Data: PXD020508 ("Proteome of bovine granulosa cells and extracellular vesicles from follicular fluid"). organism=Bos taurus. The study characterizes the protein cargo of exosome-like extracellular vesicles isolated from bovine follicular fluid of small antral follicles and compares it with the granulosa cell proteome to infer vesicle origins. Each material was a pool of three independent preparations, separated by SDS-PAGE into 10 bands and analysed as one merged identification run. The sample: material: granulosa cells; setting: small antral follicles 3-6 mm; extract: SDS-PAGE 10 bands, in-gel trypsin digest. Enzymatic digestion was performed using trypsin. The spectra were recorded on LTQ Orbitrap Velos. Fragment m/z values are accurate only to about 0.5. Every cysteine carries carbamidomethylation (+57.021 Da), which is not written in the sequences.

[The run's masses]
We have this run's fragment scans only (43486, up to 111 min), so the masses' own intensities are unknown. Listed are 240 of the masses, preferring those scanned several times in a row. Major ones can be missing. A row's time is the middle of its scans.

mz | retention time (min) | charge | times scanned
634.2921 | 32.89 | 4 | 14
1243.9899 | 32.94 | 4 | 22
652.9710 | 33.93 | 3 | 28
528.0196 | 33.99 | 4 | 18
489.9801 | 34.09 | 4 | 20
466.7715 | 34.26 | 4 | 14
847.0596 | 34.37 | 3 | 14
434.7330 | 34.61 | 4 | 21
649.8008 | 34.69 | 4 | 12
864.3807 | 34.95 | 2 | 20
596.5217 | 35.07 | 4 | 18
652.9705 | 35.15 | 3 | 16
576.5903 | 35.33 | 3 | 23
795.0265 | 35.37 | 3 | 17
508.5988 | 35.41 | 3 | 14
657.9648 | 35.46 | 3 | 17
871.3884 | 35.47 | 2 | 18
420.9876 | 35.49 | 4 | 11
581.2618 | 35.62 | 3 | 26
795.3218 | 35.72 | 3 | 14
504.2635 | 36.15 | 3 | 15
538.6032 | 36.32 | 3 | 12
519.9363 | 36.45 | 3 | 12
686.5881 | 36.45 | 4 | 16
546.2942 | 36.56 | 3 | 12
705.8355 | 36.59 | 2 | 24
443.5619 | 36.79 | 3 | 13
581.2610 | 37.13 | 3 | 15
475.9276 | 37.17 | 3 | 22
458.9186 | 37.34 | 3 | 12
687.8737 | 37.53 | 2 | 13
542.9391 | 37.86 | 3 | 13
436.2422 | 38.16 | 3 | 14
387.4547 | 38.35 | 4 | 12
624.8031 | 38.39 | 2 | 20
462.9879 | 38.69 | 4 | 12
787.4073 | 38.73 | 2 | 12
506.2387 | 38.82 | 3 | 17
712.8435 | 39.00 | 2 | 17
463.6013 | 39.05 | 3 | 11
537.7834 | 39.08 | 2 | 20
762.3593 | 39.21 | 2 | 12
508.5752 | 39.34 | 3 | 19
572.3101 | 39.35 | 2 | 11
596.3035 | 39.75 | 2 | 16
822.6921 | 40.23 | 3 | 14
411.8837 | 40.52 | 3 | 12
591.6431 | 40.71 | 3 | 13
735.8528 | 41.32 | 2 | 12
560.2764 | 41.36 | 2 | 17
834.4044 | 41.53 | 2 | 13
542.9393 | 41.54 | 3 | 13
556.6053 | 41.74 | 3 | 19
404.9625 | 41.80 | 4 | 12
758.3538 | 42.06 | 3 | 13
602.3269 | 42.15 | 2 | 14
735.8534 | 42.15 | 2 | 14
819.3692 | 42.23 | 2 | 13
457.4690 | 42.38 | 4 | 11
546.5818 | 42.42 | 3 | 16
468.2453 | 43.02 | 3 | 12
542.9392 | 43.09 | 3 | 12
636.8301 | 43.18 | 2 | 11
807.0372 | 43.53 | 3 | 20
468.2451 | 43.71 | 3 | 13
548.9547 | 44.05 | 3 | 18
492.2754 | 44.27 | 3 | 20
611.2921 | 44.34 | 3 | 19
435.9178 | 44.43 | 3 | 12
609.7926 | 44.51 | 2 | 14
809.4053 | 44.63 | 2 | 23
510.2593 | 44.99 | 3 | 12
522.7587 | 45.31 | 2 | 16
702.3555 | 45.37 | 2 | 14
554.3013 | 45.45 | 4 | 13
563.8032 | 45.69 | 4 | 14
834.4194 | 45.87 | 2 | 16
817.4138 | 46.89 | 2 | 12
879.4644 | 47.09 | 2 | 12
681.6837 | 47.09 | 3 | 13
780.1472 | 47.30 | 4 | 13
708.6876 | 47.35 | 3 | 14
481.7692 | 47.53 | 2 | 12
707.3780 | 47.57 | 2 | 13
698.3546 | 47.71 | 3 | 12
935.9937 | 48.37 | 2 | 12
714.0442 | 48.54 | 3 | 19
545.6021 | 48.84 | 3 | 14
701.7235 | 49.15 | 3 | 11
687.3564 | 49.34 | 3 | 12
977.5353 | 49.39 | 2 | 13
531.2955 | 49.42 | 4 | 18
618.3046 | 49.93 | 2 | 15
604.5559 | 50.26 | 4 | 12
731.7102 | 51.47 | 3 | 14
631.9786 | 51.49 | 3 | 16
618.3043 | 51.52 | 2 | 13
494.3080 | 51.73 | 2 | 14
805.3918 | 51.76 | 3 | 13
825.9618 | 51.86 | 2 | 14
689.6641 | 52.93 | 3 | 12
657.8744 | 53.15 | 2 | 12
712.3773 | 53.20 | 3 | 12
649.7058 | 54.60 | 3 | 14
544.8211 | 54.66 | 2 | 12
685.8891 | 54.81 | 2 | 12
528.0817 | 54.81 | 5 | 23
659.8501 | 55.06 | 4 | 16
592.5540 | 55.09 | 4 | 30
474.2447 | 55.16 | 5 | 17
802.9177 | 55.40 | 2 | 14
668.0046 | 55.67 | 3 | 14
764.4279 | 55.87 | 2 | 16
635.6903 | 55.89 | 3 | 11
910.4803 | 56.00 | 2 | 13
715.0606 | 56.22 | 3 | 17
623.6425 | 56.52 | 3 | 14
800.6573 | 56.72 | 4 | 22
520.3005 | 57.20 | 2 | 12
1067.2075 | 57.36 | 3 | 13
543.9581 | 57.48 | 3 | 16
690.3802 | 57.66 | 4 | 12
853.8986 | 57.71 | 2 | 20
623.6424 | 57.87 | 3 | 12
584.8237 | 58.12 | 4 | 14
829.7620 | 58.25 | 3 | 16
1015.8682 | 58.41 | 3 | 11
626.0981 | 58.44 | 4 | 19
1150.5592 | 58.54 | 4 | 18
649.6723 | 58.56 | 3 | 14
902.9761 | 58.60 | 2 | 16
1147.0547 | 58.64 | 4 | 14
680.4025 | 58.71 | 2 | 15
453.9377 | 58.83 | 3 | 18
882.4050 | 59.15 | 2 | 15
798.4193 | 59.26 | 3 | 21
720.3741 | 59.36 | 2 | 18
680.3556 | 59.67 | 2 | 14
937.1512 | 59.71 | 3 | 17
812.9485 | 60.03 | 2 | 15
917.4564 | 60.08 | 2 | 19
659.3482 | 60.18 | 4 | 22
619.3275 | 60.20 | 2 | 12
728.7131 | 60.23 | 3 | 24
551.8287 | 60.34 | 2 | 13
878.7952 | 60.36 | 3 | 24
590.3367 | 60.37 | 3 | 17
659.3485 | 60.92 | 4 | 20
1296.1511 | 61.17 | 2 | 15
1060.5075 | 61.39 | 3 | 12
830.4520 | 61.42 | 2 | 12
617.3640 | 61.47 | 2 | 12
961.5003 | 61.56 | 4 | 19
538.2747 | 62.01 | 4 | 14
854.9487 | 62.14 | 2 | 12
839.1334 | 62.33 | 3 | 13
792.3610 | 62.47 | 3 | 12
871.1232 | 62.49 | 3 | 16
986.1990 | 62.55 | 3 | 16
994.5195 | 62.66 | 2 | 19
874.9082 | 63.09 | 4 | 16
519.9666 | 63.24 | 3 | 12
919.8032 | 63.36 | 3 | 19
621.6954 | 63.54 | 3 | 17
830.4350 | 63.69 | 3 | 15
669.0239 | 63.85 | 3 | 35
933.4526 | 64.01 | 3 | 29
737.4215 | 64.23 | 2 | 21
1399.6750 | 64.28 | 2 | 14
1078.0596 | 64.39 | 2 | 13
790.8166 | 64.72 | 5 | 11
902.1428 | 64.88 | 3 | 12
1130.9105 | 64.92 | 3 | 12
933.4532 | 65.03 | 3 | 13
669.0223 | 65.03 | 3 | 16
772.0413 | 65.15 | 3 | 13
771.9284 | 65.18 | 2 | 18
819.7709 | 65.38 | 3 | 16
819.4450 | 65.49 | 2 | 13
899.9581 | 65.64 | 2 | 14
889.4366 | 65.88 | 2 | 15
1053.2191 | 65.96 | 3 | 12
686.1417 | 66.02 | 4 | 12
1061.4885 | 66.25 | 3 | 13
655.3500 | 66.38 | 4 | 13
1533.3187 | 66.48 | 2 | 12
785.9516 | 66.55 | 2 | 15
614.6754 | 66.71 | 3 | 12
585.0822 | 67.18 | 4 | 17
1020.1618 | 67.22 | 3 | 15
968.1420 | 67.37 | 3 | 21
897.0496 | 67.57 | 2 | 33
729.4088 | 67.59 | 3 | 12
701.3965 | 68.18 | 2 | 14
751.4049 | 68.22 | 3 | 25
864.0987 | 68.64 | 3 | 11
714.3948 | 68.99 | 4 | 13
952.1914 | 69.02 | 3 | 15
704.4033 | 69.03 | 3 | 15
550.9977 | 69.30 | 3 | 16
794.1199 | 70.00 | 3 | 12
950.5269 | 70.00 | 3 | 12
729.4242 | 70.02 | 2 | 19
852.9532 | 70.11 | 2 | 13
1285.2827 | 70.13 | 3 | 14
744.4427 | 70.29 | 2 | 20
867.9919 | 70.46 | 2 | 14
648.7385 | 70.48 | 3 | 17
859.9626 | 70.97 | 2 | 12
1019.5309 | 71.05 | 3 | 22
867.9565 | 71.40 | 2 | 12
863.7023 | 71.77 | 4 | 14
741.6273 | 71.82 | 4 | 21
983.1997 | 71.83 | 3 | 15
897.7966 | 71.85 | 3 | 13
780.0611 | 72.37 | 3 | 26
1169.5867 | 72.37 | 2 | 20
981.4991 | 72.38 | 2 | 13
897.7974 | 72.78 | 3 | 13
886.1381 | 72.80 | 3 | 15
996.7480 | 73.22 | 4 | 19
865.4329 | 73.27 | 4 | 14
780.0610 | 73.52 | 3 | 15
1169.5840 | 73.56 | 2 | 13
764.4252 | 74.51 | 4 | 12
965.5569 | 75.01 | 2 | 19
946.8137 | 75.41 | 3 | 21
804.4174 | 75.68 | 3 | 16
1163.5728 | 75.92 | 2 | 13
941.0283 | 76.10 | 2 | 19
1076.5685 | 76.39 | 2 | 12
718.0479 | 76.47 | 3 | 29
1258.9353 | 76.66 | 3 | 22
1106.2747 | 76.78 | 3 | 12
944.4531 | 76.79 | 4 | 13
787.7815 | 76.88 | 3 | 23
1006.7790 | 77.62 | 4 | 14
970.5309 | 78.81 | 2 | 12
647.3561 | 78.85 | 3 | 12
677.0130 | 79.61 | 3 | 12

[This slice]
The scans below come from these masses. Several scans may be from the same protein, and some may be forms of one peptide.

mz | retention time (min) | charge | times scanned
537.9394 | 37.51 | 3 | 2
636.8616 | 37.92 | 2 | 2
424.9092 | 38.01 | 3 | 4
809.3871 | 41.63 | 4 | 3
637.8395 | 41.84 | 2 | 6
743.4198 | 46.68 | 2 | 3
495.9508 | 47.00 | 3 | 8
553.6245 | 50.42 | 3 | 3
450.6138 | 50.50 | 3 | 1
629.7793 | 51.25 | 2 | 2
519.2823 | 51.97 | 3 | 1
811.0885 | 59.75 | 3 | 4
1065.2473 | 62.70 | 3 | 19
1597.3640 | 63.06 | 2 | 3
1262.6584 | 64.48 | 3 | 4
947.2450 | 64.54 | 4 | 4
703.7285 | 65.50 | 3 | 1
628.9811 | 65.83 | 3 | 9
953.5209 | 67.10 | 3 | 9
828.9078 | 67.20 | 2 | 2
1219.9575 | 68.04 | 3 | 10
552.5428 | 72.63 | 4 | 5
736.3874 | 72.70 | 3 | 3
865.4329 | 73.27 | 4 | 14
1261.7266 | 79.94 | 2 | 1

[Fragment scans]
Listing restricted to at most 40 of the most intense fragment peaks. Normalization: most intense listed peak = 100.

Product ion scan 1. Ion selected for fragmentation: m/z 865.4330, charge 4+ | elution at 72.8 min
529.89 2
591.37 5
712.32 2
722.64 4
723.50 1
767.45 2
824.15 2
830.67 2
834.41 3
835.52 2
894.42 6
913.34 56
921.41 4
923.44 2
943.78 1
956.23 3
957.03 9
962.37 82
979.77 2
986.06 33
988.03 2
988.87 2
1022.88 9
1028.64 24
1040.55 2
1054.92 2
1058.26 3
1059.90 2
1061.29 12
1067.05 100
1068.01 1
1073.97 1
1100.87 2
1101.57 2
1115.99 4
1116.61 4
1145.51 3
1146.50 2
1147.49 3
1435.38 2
What it could be:
  LFDQAFGLPRLPEEWSQWLSHSGWPGYVR | 99%
Protein: Heat shock protein beta-1 (HSPB1, Q3T149)
Ion assignments: 591.37 is y5+; 824.15 is y20+++; 834.41 is y7+; 894.42 is y22+++; 913.34 is y23+++; 921.41 is y8+; 923.44 is y15++; 957.03 is b24+++; 962.37 is y24+++; 986.06 is y25+++; 1022.88 is y26-H2O+++ or y26-NH3+++; 1028.64 is y26+++; 1061.29 is y27-NH3+++ or y27-H2O+++; 1067.05 is y27+++; 1115.99 is y28+++

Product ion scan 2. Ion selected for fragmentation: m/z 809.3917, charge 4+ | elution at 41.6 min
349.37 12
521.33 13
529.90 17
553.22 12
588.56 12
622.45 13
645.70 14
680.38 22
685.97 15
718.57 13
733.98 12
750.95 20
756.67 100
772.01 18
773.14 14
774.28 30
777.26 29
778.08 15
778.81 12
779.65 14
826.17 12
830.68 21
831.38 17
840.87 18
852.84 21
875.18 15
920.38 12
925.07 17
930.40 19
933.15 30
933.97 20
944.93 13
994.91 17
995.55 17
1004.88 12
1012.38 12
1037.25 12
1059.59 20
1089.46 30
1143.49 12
What it could be:
  [Acetyl]-M[Oxidation]EEGGRDKAPLQPQQPPATSPGSGDEKPSGK | 90%
Protein: 26S proteasome non-ATPase regulatory subunit 2 (PSMD2, P56701)
Ion assignments: 529.90 is y11++; 685.97 is b12++; 756.67 is y16++; 933.15 is y19++; 994.91 is b18++; 1089.46 is b20++

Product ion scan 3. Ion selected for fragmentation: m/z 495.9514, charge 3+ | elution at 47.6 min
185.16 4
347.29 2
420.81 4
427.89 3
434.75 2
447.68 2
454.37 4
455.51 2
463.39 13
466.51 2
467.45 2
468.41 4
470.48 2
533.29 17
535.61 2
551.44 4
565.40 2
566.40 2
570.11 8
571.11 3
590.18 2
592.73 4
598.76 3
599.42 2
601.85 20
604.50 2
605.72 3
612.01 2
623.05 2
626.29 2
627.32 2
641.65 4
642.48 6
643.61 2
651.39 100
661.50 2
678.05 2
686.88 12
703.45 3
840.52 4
What it could be:
  LAVTRLEGIGEATR | 99%
Protein: NADPH:adrenodoxin oxidoreductase, mitochondrial (FDXR, P08165)
Ion assignments: 185.16 is b2+; 347.29 is y3+; 420.81 is b8++; 533.29 is y5+; 551.44 is y10++; 570.11 is b11++; 601.85 is y11++; 651.39 is y12++; 686.88 is y13++; 703.45 is y7+; 840.52 is b8+

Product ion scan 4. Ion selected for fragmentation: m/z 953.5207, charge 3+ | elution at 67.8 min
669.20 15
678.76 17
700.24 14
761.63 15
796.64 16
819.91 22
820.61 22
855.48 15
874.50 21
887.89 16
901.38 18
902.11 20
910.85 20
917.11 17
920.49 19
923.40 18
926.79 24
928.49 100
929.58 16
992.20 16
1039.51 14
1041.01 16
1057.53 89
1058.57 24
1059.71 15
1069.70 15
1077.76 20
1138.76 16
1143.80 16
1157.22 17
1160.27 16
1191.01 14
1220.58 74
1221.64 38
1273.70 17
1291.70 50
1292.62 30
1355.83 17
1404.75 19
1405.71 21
What it could be:
  VIADNVKDWSKVVLAYEPVWAIGTGK | 90%
Protein: Triosephosphate isomerase (TPI1, Q5E956)
Ion assignments: 819.91 is b15++; 855.48 is b8+; 928.49 is y9+; 929.58 is y9+ isotope; 1039.51 is y10-H2O+; 1057.53 is y10+; 1058.57 is y10+ isotope; 1157.22 is b20++; 1220.58 is y11+; 1221.64 is y11+ isotope; 1291.70 is y12+; 1292.62 is y12+ isotope; 1355.83 is b12+; 1404.75 is y13+; 1405.71 is y13+ isotope

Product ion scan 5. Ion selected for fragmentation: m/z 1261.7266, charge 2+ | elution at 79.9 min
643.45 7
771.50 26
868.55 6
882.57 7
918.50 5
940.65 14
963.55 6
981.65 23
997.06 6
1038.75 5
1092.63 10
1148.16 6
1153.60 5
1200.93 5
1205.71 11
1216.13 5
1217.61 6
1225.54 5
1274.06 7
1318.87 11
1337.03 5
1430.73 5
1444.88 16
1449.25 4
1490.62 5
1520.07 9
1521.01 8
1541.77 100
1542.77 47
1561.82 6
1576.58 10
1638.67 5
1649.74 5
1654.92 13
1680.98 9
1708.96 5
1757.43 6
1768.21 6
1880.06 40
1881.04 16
What it could be:
  GLLVFLPQLPPAALPTEFAWTIK | 90%
Protein: Tissue alpha-L-fucosidase (FUCA1, Q2KIM0)
Ion assignments: 643.45 is b6+; 771.50 is y14++; 868.55 is b8+; 940.65 is y17++; 963.55 is b9-H2O+; 981.65 is b9+; 997.06 is y18++; 1092.63 is y9+; 1205.71 is y10+; 1444.88 is y13+; 1541.77 is y14+; 1542.77 is y14+ isotope; 1654.92 is y15+; 1880.06 is y17+; 1881.04 is y17+ isotope

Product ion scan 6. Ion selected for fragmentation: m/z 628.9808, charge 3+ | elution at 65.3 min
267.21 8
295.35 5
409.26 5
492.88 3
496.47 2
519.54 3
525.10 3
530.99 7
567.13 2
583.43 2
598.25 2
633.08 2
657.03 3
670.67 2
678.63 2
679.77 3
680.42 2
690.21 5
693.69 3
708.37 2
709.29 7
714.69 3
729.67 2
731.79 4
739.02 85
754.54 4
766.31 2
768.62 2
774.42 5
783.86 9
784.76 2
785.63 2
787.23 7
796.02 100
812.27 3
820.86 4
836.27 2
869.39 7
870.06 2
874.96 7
What it could be:
  FFNPDSWADLFKAAGAK | 99%
Protein: Tissue alpha-L-fucosidase (FUCA1, Q2KIM0)
Ion assignments: 267.21 is a2+; 409.26 is b3+; 496.47 is y10++; 633.08 is y12++; 708.37 is b6+; 739.02 is y14++; 796.02 is y15++; 869.39 is y16++

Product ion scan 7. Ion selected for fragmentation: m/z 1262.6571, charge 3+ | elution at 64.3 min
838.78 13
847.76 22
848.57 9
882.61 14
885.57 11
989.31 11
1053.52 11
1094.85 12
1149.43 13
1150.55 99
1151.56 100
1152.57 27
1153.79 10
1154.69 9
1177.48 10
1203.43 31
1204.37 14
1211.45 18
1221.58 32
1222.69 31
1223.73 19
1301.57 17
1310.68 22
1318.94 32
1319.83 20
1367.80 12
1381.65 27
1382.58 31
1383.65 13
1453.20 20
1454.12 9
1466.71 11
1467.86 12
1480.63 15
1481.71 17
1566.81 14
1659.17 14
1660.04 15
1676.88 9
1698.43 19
What it could be:
  KNNLGELINTLNAAKVPADTEVVCAPPTAYIDFAR | 90%
Protein: Triosephosphate isomerase (TPI1, Q5E956)
Ion assignments: 882.61 is b8+; 989.31 is b19++; 1053.52 is y9+; 1150.55 is y10+; 1151.56 is y21-H2O++; 1203.43 is b23++; 1221.58 is y11+; 1318.94 is b25++; 1381.65 is y12+; 1453.20 is y27++; 1466.71 is b14+ or b28++; 1480.63 is y13+; 1481.71 is y13+ isotope; 1659.17 is y31++; 1676.88 is b16-NH3+

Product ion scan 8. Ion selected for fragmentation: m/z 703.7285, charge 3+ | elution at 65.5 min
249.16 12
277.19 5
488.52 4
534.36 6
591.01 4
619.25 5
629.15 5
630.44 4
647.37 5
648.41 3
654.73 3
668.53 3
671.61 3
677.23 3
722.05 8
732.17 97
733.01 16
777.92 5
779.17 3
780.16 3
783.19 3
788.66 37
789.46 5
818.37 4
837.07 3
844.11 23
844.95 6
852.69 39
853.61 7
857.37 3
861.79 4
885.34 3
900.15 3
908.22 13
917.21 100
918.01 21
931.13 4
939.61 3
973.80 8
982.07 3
What it could be:
  YLEQLPGQLKQFSLFLGK | 99%
Protein: Glutathione S-transferase (GSTM3, Q2KIV8)
Ion assignments: 249.16 is a2+; 277.19 is b2+; 591.01 is y10++; 732.17 is y13++; 788.66 is y14++; 852.69 is y15++; 908.22 is y16-H2O++; 917.21 is y16++; 939.61 is y8+; 982.07 is b17++

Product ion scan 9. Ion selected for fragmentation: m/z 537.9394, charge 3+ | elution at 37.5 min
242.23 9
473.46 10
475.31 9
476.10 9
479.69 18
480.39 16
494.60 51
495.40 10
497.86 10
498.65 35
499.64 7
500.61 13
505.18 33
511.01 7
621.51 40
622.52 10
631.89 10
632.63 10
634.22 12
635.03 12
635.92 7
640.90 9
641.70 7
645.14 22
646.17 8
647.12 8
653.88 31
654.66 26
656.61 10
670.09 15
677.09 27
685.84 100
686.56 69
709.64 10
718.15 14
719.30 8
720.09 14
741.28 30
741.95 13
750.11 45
What it could be:
  IQEYEKELEKM[Oxidation]R | 99%
Protein: ATP synthase peripheral stalk subunit d, mitochondrial (ATP5PD, P13620)
Ion assignments: 242.23 is b2+; 475.31 is y7++; 621.51 is y9++; 685.84 is y10++; 750.11 is y11++

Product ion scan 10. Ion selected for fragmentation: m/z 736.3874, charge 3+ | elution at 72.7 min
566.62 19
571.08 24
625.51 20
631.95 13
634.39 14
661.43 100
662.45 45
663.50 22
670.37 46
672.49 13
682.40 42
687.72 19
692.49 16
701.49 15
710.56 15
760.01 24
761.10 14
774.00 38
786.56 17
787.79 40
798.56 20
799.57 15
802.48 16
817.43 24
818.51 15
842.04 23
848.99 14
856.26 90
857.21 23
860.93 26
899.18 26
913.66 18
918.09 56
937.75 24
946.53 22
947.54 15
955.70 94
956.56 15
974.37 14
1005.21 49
What it could be:
  YGLYHSLLEWFHPLYLR | 99%
Protein: Tissue alpha-L-fucosidase (FUCA1, Q2KIM0)
Ion assignments: 566.62 is y8++; 631.95 is b10++; 634.39 is b5+; 661.43 is y5+; 662.45 is y5+ isotope; 682.40 is y16+++; 687.72 is y10++; 774.00 is b12++; 787.79 is y12++; 798.56 is y6+; 856.26 is y13++; 937.75 is y14++

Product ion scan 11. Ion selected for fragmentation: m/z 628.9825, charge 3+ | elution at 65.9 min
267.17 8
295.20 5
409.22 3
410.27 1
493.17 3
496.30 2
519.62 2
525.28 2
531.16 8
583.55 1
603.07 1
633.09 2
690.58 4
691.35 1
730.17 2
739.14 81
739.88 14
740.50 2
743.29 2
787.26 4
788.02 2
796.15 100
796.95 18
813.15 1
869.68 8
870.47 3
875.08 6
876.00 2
The same precursor as scan 6. The peaks in common include scan 6's b3+, y14++, y15++ and y16++.
What it could be:
  FFNPDSWADLFKAAGAK | 90%
Protein: Tissue alpha-L-fucosidase (FUCA1, Q2KIM0)
Ion assignments: 267.17 is a2+; 295.20 is b2+; 409.22 is b3+; 410.27 is b3+ isotope; 493.17 is y14+++; 531.16 is y15+++; 690.58 is y13++; 739.14 is y14++; 796.15 is y15++; 869.68 is y16++

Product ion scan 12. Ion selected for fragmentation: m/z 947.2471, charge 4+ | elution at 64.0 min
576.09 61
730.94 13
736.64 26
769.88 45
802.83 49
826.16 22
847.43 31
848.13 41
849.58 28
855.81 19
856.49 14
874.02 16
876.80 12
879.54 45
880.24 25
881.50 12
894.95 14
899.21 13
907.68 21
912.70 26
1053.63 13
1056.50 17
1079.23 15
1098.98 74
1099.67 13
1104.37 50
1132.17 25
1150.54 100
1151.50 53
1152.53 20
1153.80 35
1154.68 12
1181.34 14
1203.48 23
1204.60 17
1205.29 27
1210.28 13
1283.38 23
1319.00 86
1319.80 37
The same neutral mass as scan 7, at another charge and at about the same time. Shared peaks include scan 7's b23++, b25++ and y9+.
What it could be:
  KNNLGELINTLNAAKVPADTEVVCAPPTAYIDFAR | 90%
Protein: Triosephosphate isomerase (TPI1, Q5E956)
Ion assignments: 576.09 is y10++; 769.88 is b7+ or b22+++; 802.83 is b23+++; 855.81 is y7+; 1053.63 is y9+; 1104.37 is b21++; 1153.80 is b22++; 1181.34 is b33+++; 1203.48 is b23++; 1283.38 is b24++; 1319.00 is b25++

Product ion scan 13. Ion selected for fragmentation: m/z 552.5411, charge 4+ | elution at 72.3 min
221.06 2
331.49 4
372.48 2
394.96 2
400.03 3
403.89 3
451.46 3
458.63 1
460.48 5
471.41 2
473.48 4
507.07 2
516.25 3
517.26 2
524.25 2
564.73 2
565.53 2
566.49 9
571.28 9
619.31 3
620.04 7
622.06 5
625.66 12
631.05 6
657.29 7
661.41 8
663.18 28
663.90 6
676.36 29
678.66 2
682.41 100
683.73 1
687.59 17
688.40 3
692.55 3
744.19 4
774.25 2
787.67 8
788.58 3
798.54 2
Same neutral mass as scan 10, at another charge and at about the same time. Shared peaks include scan 10's y5+, y8++, y10++, y12++ and y16+++.
What it could be:
  YGLYHSLLEWFHPLYLR | 99%
Protein: Tissue alpha-L-fucosidase (FUCA1, Q2KIM0)
Ion assignments: 451.46 is y3+; 473.48 is y7++; 566.49 is y8++; 571.28 is y13+++; 625.66 is y14+++; 631.05 is y9++; 661.41 is y5+; 663.18 is y15+++; 676.36 is y16-H2O+++ or y16-NH3+++; 682.41 is y16+++; 687.59 is y10++; 744.19 is y11++; 787.67 is y12++

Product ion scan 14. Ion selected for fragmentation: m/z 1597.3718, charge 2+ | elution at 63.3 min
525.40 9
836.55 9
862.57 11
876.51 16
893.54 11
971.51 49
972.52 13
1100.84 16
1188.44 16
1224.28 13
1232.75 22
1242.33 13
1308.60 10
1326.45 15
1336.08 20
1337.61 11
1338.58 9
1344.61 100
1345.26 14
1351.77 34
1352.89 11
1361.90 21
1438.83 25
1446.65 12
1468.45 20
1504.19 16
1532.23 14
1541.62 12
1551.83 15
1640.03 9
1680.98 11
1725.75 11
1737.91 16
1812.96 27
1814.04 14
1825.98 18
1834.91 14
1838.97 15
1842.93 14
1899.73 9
What it could be:
  KYTLPPGVDPTLVSSSLSPEGTLTVEAPLPK | 90%
Protein: Heat shock protein beta-1 (HSPB1, Q3T149)
Ion assignments: 525.40 is y5+; 836.55 is y8-H2O+; 971.51 is b9+; 972.52 is b9+ isotope; 1344.61 is y27++; 1351.77 is y13+; 1352.89 is y13+ isotope; 1438.83 is y14+; 1551.83 is y15+; 1737.91 is b17-H2O+; 1812.96 is y18+; 1814.04 is y18+ isotope; 1825.98 is b18-NH3+; 1842.93 is b18+

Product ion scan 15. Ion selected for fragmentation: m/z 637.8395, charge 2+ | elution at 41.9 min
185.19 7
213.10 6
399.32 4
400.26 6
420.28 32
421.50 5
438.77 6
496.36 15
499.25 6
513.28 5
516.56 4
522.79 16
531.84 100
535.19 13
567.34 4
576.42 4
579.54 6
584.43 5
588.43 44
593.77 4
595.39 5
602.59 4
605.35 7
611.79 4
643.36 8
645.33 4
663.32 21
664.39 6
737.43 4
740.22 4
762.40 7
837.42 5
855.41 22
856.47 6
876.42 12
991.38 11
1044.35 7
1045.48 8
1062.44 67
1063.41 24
What it could be:
  VIADNVKDWSK | 99%
Protein: Triosephosphate isomerase (TPI1, Q5E956)
Ion assignments: 185.19 is a2+; 213.10 is b2+; 399.32 is b4+; 420.28 is y3+; 438.77 is y7++; 496.36 is y8++; 513.28 is b5+; 522.79 is y9-H2O++; 531.84 is y9++; 535.19 is y4+; 588.43 is y10++; 595.39 is b6-NH3+; 645.33 is y5-H2O+; 663.32 is y5+; 664.39 is y5+ isotope; 762.40 is y6+; 837.42 is b8-H2O+; 855.41 is b8+; 856.47 is b8+ isotope; 876.42 is y7+; 991.38 is y8+; 1045.48 is y9-NH3+; 1062.44 is y9+; 1063.41 is y9+ isotope

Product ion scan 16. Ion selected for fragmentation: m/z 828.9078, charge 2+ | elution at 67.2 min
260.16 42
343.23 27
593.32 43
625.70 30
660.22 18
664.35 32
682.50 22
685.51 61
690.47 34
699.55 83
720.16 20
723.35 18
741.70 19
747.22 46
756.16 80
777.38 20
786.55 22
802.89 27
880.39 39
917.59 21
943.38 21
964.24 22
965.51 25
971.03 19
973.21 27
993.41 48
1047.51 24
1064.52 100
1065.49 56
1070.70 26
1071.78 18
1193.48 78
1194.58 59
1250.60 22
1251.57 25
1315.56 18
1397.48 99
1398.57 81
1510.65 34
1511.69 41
What it could be:
  FADEFNRLAEGFLQ | 99%
Protein: Biphenyl hydrolase like (BPHL, F1MFG7)
Ion assignments: 260.16 is y2+; 593.32 is y5+; 625.70 is b11++; 664.35 is y6+; 699.55 is b12++; 720.16 is y12++; 777.38 is y7+; 880.39 is b7+; 965.51 is a8+; 993.41 is b8+; 1047.51 is y9+; 1064.52 is b9+; 1065.49 is b9+ isotope; 1193.48 is b10+; 1194.58 is y10+; 1250.60 is b11+; 1397.48 is b12+; 1398.57 is b12+ isotope; 1510.65 is b13+

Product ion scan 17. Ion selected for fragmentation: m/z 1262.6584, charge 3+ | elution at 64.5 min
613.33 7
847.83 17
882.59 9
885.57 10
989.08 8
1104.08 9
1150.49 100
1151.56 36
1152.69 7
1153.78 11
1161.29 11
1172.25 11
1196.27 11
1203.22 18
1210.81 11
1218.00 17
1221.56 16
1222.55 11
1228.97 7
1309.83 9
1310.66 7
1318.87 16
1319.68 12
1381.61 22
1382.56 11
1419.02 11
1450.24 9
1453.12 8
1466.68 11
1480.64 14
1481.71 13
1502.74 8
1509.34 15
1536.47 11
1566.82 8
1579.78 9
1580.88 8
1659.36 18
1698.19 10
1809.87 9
The same precursor as scan 7 and at about the same time. Recurring here: that scan's b19++, b23++, b25++, y10+, y11+, y12+, y13+ and y27++.
What it could be:
  KNNLGELINTLNAAKVPADTEVVCAPPTAYIDFAR | 90%
Protein: Triosephosphate isomerase (TPI1, Q5E956)
Ion assignments: 882.59 is b8+; 989.08 is b19++; 1104.08 is b21++; 1150.49 is y10+; 1151.56 is y10+ isotope; 1153.78 is b22++; 1196.27 is y22++; 1203.22 is b23++; 1221.56 is y11+; 1222.55 is y11+ isotope; 1309.83 is b25-H2O++; 1318.87 is b25++; 1381.61 is y12+; 1382.56 is y12+ isotope; 1453.12 is y27++; 1466.68 is b14+ or b28++; 1480.64 is y13+; 1481.71 is y13+ isotope; 1509.34 is y28++; 1566.82 is a15+; 1579.78 is y14+; 1580.88 is y14+ isotope; 1809.87 is y16+

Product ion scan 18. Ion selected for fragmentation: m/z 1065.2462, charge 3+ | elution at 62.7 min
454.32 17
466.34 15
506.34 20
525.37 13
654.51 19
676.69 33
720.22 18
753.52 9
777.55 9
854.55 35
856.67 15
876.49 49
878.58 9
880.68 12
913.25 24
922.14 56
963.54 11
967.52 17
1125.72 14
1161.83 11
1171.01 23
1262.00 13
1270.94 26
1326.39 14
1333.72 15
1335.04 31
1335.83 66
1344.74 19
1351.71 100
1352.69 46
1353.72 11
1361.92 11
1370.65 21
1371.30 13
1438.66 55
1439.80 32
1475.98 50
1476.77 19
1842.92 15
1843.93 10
The same neutral mass as scan 14, at another charge. Shared peaks include that scan's b18+, y5+, y13+, y14+ and y27++.
What it could be:
  KYTLPPGVDPTLVSSSLSPEGTLTVEAPLPK | 90%
Protein: Heat shock protein beta-1 (HSPB1, Q3T149)
Ion assignments: 454.32 is y4+; 506.34 is b4+; 525.37 is y5+; 654.51 is y6+; 676.69 is y13++; 720.22 is y14++; 753.52 is y7+; 854.55 is y8+; 856.67 is b8+; 878.58 is b17++; 913.25 is b18-H2O++; 922.14 is b18++; 967.52 is y9+; 1125.72 is y11+; 1161.83 is b23-H2O++; 1171.01 is b23++; 1270.94 is b25++; 1326.39 is b26-H2O++; 1333.72 is y13-H2O+; 1335.04 is b26++; 1344.74 is y27++; 1351.71 is y13+; 1352.69 is y13+ isotope; 1361.92 is b27-H2O++; 1370.65 is b27++; 1438.66 is y14+; 1439.80 is y14+ isotope; 1475.98 is b29++; 1842.92 is b18+; 1843.93 is b18+ isotope

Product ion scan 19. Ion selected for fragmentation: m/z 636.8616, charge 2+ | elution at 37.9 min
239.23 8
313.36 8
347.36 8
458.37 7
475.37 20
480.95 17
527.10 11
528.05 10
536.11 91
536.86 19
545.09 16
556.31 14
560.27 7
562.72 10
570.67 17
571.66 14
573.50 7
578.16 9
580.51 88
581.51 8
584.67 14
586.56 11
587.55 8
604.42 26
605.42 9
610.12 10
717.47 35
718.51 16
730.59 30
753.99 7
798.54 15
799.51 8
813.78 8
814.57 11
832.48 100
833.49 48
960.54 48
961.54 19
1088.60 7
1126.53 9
What it could be:
  IAQKDIEQSIK | 99%
Protein: Annexin A4 (ANXA4, P13214)
Ion assignments: 313.36 is b3+; 347.36 is y3+; 458.37 is y4-NH3+; 475.37 is y4+; 480.95 is y8++; 545.09 is y9++; 556.31 is b5+; 580.51 is y10++; 604.42 is y5+; 605.42 is y5+ isotope; 717.47 is y6+; 718.51 is y6+ isotope; 798.54 is b7+; 799.51 is b7+ isotope; 814.57 is y7-H2O+; 832.48 is y7+; 833.49 is y7+ isotope; 960.54 is y8+; 961.54 is y8+ isotope; 1088.60 is y9+; 1126.53 is b10+

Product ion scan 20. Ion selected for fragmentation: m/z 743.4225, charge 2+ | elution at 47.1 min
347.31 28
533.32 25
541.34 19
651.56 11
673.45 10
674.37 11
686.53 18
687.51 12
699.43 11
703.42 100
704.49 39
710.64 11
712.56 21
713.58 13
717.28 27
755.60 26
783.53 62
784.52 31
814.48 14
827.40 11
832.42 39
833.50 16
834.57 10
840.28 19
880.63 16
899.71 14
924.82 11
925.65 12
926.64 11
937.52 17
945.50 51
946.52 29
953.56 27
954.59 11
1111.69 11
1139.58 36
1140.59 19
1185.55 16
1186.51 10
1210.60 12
The same neutral mass as scan 3, at another charge and at about the same time. Shared peaks include scan 3's y3+, y5+, y7+ and y12++.
What it could be:
  LAVTRLEGIGEATR | 99%
Protein: NADPH:adrenodoxin oxidoreductase, mitochondrial (FDXR, P08165)
Ion assignments: 347.31 is y3+; 533.32 is y5+; 541.34 is b5+; 651.56 is y12++; 703.42 is y7+; 704.49 is y7+ isotope; 783.53 is b7+; 784.52 is b7+ isotope; 832.42 is y8+; 833.50 is y8+ isotope; 945.50 is y9+; 946.52 is y9+ isotope; 953.56 is b9+; 954.59 is b9+ isotope; 1111.69 is a11+; 1139.58 is b11+; 1140.59 is b11+ isotope; 1210.60 is b12+

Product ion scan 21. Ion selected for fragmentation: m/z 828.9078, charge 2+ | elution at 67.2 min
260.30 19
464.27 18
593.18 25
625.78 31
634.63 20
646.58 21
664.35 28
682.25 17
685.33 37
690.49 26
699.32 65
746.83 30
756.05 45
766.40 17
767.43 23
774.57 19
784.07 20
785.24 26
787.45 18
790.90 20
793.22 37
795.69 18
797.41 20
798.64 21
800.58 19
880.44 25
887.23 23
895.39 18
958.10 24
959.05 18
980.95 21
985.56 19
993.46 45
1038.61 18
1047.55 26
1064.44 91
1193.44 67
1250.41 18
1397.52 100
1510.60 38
Same precursor as scan 16 and at about the same time. The peaks in common include scan 16's b11++, b12+, b12++, b13+, y2+, y5+, y6+ and y9+.
What it could be:
  FADEFNRLAEGFLQ | 98%
Protein: Biphenyl hydrolase like (BPHL, F1MFG7)
Ion assignments: 260.30 is y2+; 464.27 is y4+; 593.18 is y5+; 625.78 is b11++; 664.35 is y6+; 699.32 is b12++; 880.44 is b7+; 993.46 is b8+; 1047.55 is y9+; 1064.44 is b9+; 1193.44 is b10+; 1250.41 is b11+; 1397.52 is b12+; 1510.60 is b13+

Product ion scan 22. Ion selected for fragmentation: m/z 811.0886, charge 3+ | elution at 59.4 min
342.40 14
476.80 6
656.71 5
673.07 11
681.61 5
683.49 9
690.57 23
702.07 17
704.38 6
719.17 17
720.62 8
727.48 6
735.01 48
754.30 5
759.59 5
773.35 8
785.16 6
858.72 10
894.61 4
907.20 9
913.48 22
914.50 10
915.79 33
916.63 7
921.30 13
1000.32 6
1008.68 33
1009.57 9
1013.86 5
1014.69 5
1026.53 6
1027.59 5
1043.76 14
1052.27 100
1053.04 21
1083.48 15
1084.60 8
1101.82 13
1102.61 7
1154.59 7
What it could be:
  NDVSWNFEKFLVGPDGVPVRR | 99%
Protein: Glutathione peroxidase 1 (GPX1, P00435)
Ion assignments: 342.40 is y6++; 476.80 is y9++; 656.71 is y12++; 673.07 is y17+++; 683.49 is y6+; 702.07 is y18+++; 720.62 is y13++; 735.01 is y19+++; 773.35 is y20+++; 785.16 is y14++; 858.72 is y15++; 894.61 is b16-H2O++; 915.79 is y16++; 1008.68 is y17++; 1052.27 is y18++; 1101.82 is y19++

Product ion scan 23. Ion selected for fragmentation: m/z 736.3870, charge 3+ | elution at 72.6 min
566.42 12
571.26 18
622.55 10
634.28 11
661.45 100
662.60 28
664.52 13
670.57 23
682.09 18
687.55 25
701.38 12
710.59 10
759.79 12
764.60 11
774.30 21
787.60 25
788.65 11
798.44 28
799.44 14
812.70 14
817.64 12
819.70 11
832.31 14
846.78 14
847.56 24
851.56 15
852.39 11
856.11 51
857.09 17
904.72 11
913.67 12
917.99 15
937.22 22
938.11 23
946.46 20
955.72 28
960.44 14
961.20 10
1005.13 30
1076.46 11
Same precursor as scan 10 and at about the same time. Shared peaks include scan 10's b5+, y5+, y6+, y8++, y10++, y12++ and y13++.
What it could be:
  YGLYHSLLEWFHPLYLR | 99%
Protein: Tissue alpha-L-fucosidase (FUCA1, Q2KIM0)
Ion assignments: 566.42 is y8++; 634.28 is b5+; 661.45 is y5+; 662.60 is y5+ isotope; 687.55 is y10++; 787.60 is y12++; 798.44 is y6+; 799.44 is y6+ isotope; 856.11 is y13++; 960.44 is b15++; 1076.46 is b9+

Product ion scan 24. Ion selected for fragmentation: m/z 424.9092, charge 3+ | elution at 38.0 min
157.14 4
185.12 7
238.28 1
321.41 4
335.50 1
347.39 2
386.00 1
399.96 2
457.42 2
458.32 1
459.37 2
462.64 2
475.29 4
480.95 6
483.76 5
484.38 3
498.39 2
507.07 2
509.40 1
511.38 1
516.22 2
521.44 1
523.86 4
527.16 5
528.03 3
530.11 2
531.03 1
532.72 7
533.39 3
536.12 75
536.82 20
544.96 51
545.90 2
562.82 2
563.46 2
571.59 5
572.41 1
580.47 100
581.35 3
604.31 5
Same neutral mass as scan 19, at another charge and at about the same time. Shared peaks include that scan's y3+, y4+, y5+, y8++, y9++ and y10++.
What it could be:
  IAQKDIEQSIK | 99%
Protein: Annexin A4 (ANXA4, P13214)
Ion assignments: 185.12 is b2+; 347.39 is y3+; 475.29 is y4+; 480.95 is y8++; 544.96 is y9++; 580.47 is y10++; 604.31 is y5+

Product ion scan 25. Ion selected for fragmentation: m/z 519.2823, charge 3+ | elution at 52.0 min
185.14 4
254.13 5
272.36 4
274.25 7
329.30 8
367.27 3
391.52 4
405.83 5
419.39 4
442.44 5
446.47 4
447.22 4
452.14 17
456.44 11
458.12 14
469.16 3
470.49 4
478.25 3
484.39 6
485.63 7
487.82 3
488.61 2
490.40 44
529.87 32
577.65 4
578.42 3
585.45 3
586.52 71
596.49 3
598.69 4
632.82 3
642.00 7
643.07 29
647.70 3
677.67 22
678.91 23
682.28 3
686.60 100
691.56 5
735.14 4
What it could be:
  SPSLIFTNRHEVR | 99%
Protein: Low-density lipoprotein receptor-related protein 8 (LRP8, F6PYA5)
Ion assignments: 185.14 is b2+; 254.13 is b3-H2O+; 274.25 is y2+; 367.27 is b4-H2O+; 405.83 is y6++; 452.14 is y11-H2O+++; 456.44 is y7++; 458.12 is y11+++; 490.40 is y12+++; 529.87 is y8++; 586.52 is y9++; 642.00 is b11++; 643.07 is y10++; 677.67 is y11-H2O++; 686.60 is y11++; 691.56 is b12++; 735.14 is y12++

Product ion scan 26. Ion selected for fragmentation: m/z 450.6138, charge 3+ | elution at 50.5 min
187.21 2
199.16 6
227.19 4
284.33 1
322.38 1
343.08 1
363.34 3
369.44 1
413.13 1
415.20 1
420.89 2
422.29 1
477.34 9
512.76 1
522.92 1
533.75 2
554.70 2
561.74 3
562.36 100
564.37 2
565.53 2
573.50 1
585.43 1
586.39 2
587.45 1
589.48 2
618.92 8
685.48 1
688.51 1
What it could be:
  ILGLLDAHLKTR | 99%
Protein: Elongation factor 1-gamma (EEF1G, Q3SZV3)
Ion assignments: 227.19 is b2+; 363.34 is y6++; 420.89 is y7++; 477.34 is y8++; 533.75 is y9++; 562.36 is y10++; 618.92 is y11++

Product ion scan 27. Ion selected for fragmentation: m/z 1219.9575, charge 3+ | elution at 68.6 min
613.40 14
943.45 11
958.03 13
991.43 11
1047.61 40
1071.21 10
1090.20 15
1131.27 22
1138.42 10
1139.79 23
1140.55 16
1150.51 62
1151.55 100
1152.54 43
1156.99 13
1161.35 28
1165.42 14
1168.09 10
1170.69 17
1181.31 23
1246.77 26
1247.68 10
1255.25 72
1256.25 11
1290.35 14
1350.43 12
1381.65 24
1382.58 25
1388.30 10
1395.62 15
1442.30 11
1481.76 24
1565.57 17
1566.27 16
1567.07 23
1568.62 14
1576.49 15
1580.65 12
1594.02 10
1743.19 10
What it could be:
  NNLGELINTLNAAKVPADTEVVCAPPTAYIDFAR | 60%
Protein: Triosephosphate isomerase (TPI1, Q5E956), if the peptide is right
Ion assignments: 1150.51 is y10+; 1151.55 is y21-H2O++; 1381.65 is y12+; 1382.58 is y12+ isotope; 1395.62 is y26++; 1566.27 is y29++

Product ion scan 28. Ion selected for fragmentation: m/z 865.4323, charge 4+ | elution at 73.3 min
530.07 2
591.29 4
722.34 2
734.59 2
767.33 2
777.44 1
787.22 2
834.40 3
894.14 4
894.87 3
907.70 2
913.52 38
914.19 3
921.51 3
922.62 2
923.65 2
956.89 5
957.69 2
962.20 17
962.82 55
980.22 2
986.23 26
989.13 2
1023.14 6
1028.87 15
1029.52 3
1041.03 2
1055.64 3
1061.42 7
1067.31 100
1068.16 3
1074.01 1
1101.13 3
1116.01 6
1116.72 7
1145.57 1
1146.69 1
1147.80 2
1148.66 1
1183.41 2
The same precursor as scan 1 and at about the same time. The peaks in common include scan 1's y5+, y7+, y8+, y23+++, y24+++, y25+++, y26+++ and y27+++.
What it could be:
  LFDQAFGLPRLPEEWSQWLSHSGWPGYVR | 99%
Protein: Heat shock protein beta-1 (HSPB1, Q3T149)
Ion assignments: 591.29 is y5+; 722.34 is b6+; 834.40 is y7+; 913.52 is y23+++; 921.51 is y8+; 922.62 is y8+ isotope; 962.20 is y24+++; 986.23 is y25+++; 1028.87 is y26+++; 1067.31 is y27+++

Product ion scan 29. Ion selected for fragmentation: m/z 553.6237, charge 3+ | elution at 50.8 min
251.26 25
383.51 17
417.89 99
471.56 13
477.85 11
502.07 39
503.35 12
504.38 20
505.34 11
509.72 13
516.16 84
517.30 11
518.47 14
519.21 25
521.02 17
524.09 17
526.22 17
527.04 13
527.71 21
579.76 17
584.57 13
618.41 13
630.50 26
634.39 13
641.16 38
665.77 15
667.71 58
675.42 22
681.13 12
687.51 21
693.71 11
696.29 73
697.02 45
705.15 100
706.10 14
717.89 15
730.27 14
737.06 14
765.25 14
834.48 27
What it could be:
  LHQLSSIDFSGGNRK | 90%
Protein: Low-density lipoprotein receptor-related protein 8 (LRP8, F6PYA5)
Ion assignments: 251.26 is b2+; 383.51 is y7++; 516.16 is y14+++; 584.57 is y11++ or b11-H2O++; 618.41 is y6+; 641.16 is y12++; 705.15 is y13++

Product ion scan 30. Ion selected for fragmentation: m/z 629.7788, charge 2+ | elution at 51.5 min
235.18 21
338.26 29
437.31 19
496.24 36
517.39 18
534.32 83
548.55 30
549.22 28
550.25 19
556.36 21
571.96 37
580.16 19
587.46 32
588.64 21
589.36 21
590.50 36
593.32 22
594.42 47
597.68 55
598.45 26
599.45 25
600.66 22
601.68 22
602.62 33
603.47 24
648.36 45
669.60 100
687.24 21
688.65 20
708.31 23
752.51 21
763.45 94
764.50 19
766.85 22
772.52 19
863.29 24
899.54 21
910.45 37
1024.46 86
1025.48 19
What it could be:
  SM[Oxidation]NFDNPVYR | 99%
Protein: Low-density lipoprotein receptor-related protein 8 (LRP8, F6PYA5)
Ion assignments: 235.18 is b2+; 338.26 is y2+; 437.31 is y3+; 496.24 is b4+; 517.39 is y4-NH3+; 534.32 is y4+; 648.36 is y5+; 708.31 is b6-NH3+; 763.45 is y6+; 764.50 is y6+ isotope; 910.45 is y7+; 1024.46 is y8+; 1025.48 is y8+ isotope

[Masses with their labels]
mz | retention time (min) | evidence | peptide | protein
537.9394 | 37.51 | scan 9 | IQEYEKELEKM[Oxidation]R | ATP5PD
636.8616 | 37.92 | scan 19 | IAQKDIEQSIK | ANXA4
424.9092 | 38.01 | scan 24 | IAQKDIEQSIK | ANXA4
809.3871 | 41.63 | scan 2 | [Acetyl]-M[Oxidation]EEGGRDKAPLQPQQPPATSPGSGDEKPSGK | PSMD2
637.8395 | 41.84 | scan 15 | VIADNVKDWSK | TPI1
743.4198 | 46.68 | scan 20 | LAVTRLEGIGEATR | FDXR
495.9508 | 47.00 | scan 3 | LAVTRLEGIGEATR | FDXR
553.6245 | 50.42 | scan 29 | LHQLSSIDFSGGNRK | LRP8
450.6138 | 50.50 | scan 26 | ILGLLDAHLKTR | EEF1G
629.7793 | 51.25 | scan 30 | SM[Oxidation]NFDNPVYR | LRP8
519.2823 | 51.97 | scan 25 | SPSLIFTNRHEVR | LRP8
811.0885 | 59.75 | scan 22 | NDVSWNFEKFLVGPDGVPVRR | GPX1
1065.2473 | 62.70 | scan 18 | KYTLPPGVDPTLVSSSLSPEGTLTVEAPLPK | HSPB1
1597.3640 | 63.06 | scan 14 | KYTLPPGVDPTLVSSSLSPEGTLTVEAPLPK | HSPB1
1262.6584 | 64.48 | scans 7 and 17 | KNNLGELINTLNAAKVPADTEVVCAPPTAYIDFAR | TPI1
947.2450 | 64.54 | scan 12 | KNNLGELINTLNAAKVPADTEVVCAPPTAYIDFAR | TPI1
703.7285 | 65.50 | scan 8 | YLEQLPGQLKQFSLFLGK | GSTM3
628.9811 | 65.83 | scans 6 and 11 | FFNPDSWADLFKAAGAK | FUCA1
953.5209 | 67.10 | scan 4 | VIADNVKDWSKVVLAYEPVWAIGTGK | TPI1
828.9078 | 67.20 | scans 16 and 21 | FADEFNRLAEGFLQ | BPHL
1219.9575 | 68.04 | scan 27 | NNLGELINTLNAAKVPADTEVVCAPPTAYIDFAR (uncertain) | TPI1, if the peptide is right
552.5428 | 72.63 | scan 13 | YGLYHSLLEWFHPLYLR | FUCA1
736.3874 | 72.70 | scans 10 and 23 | YGLYHSLLEWFHPLYLR | FUCA1
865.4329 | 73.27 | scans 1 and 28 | LFDQAFGLPRLPEEWSQWLSHSGWPGYVR | HSPB1
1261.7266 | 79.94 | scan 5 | GLLVFLPQLPPAALPTEFAWTIK | FUCA1

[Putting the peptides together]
- Scans 1, 14, 18 and 28: 2 peptides of Heat shock protein beta-1 (HSPB1, Q3T149). These scans cover residues 29-57 and 137-167 of its 201 residues.
- Scans 4, 7, 12, 15 and 17: 3 peptides of Triosephosphate isomerase (TPI1, Q5E956). These scans cover residues 19-53 and 150-175 of its 249 residues. Scan 27 may belong here too.
- Scans 5, 6, 10, 11, 13 and 23: 3 peptides of Tissue alpha-L-fucosidase (FUCA1, Q2KIM0). These scans cover residues 117-133, 182-198 and 441-463 of its 468 residues.
- Scans 25, 29 and 30: 3 peptides of Low-density lipoprotein receptor-related protein 8 (LRP8, F6PYA5). These scans cover residues 415-427, 599-613 and 852-861 of its 957 residues.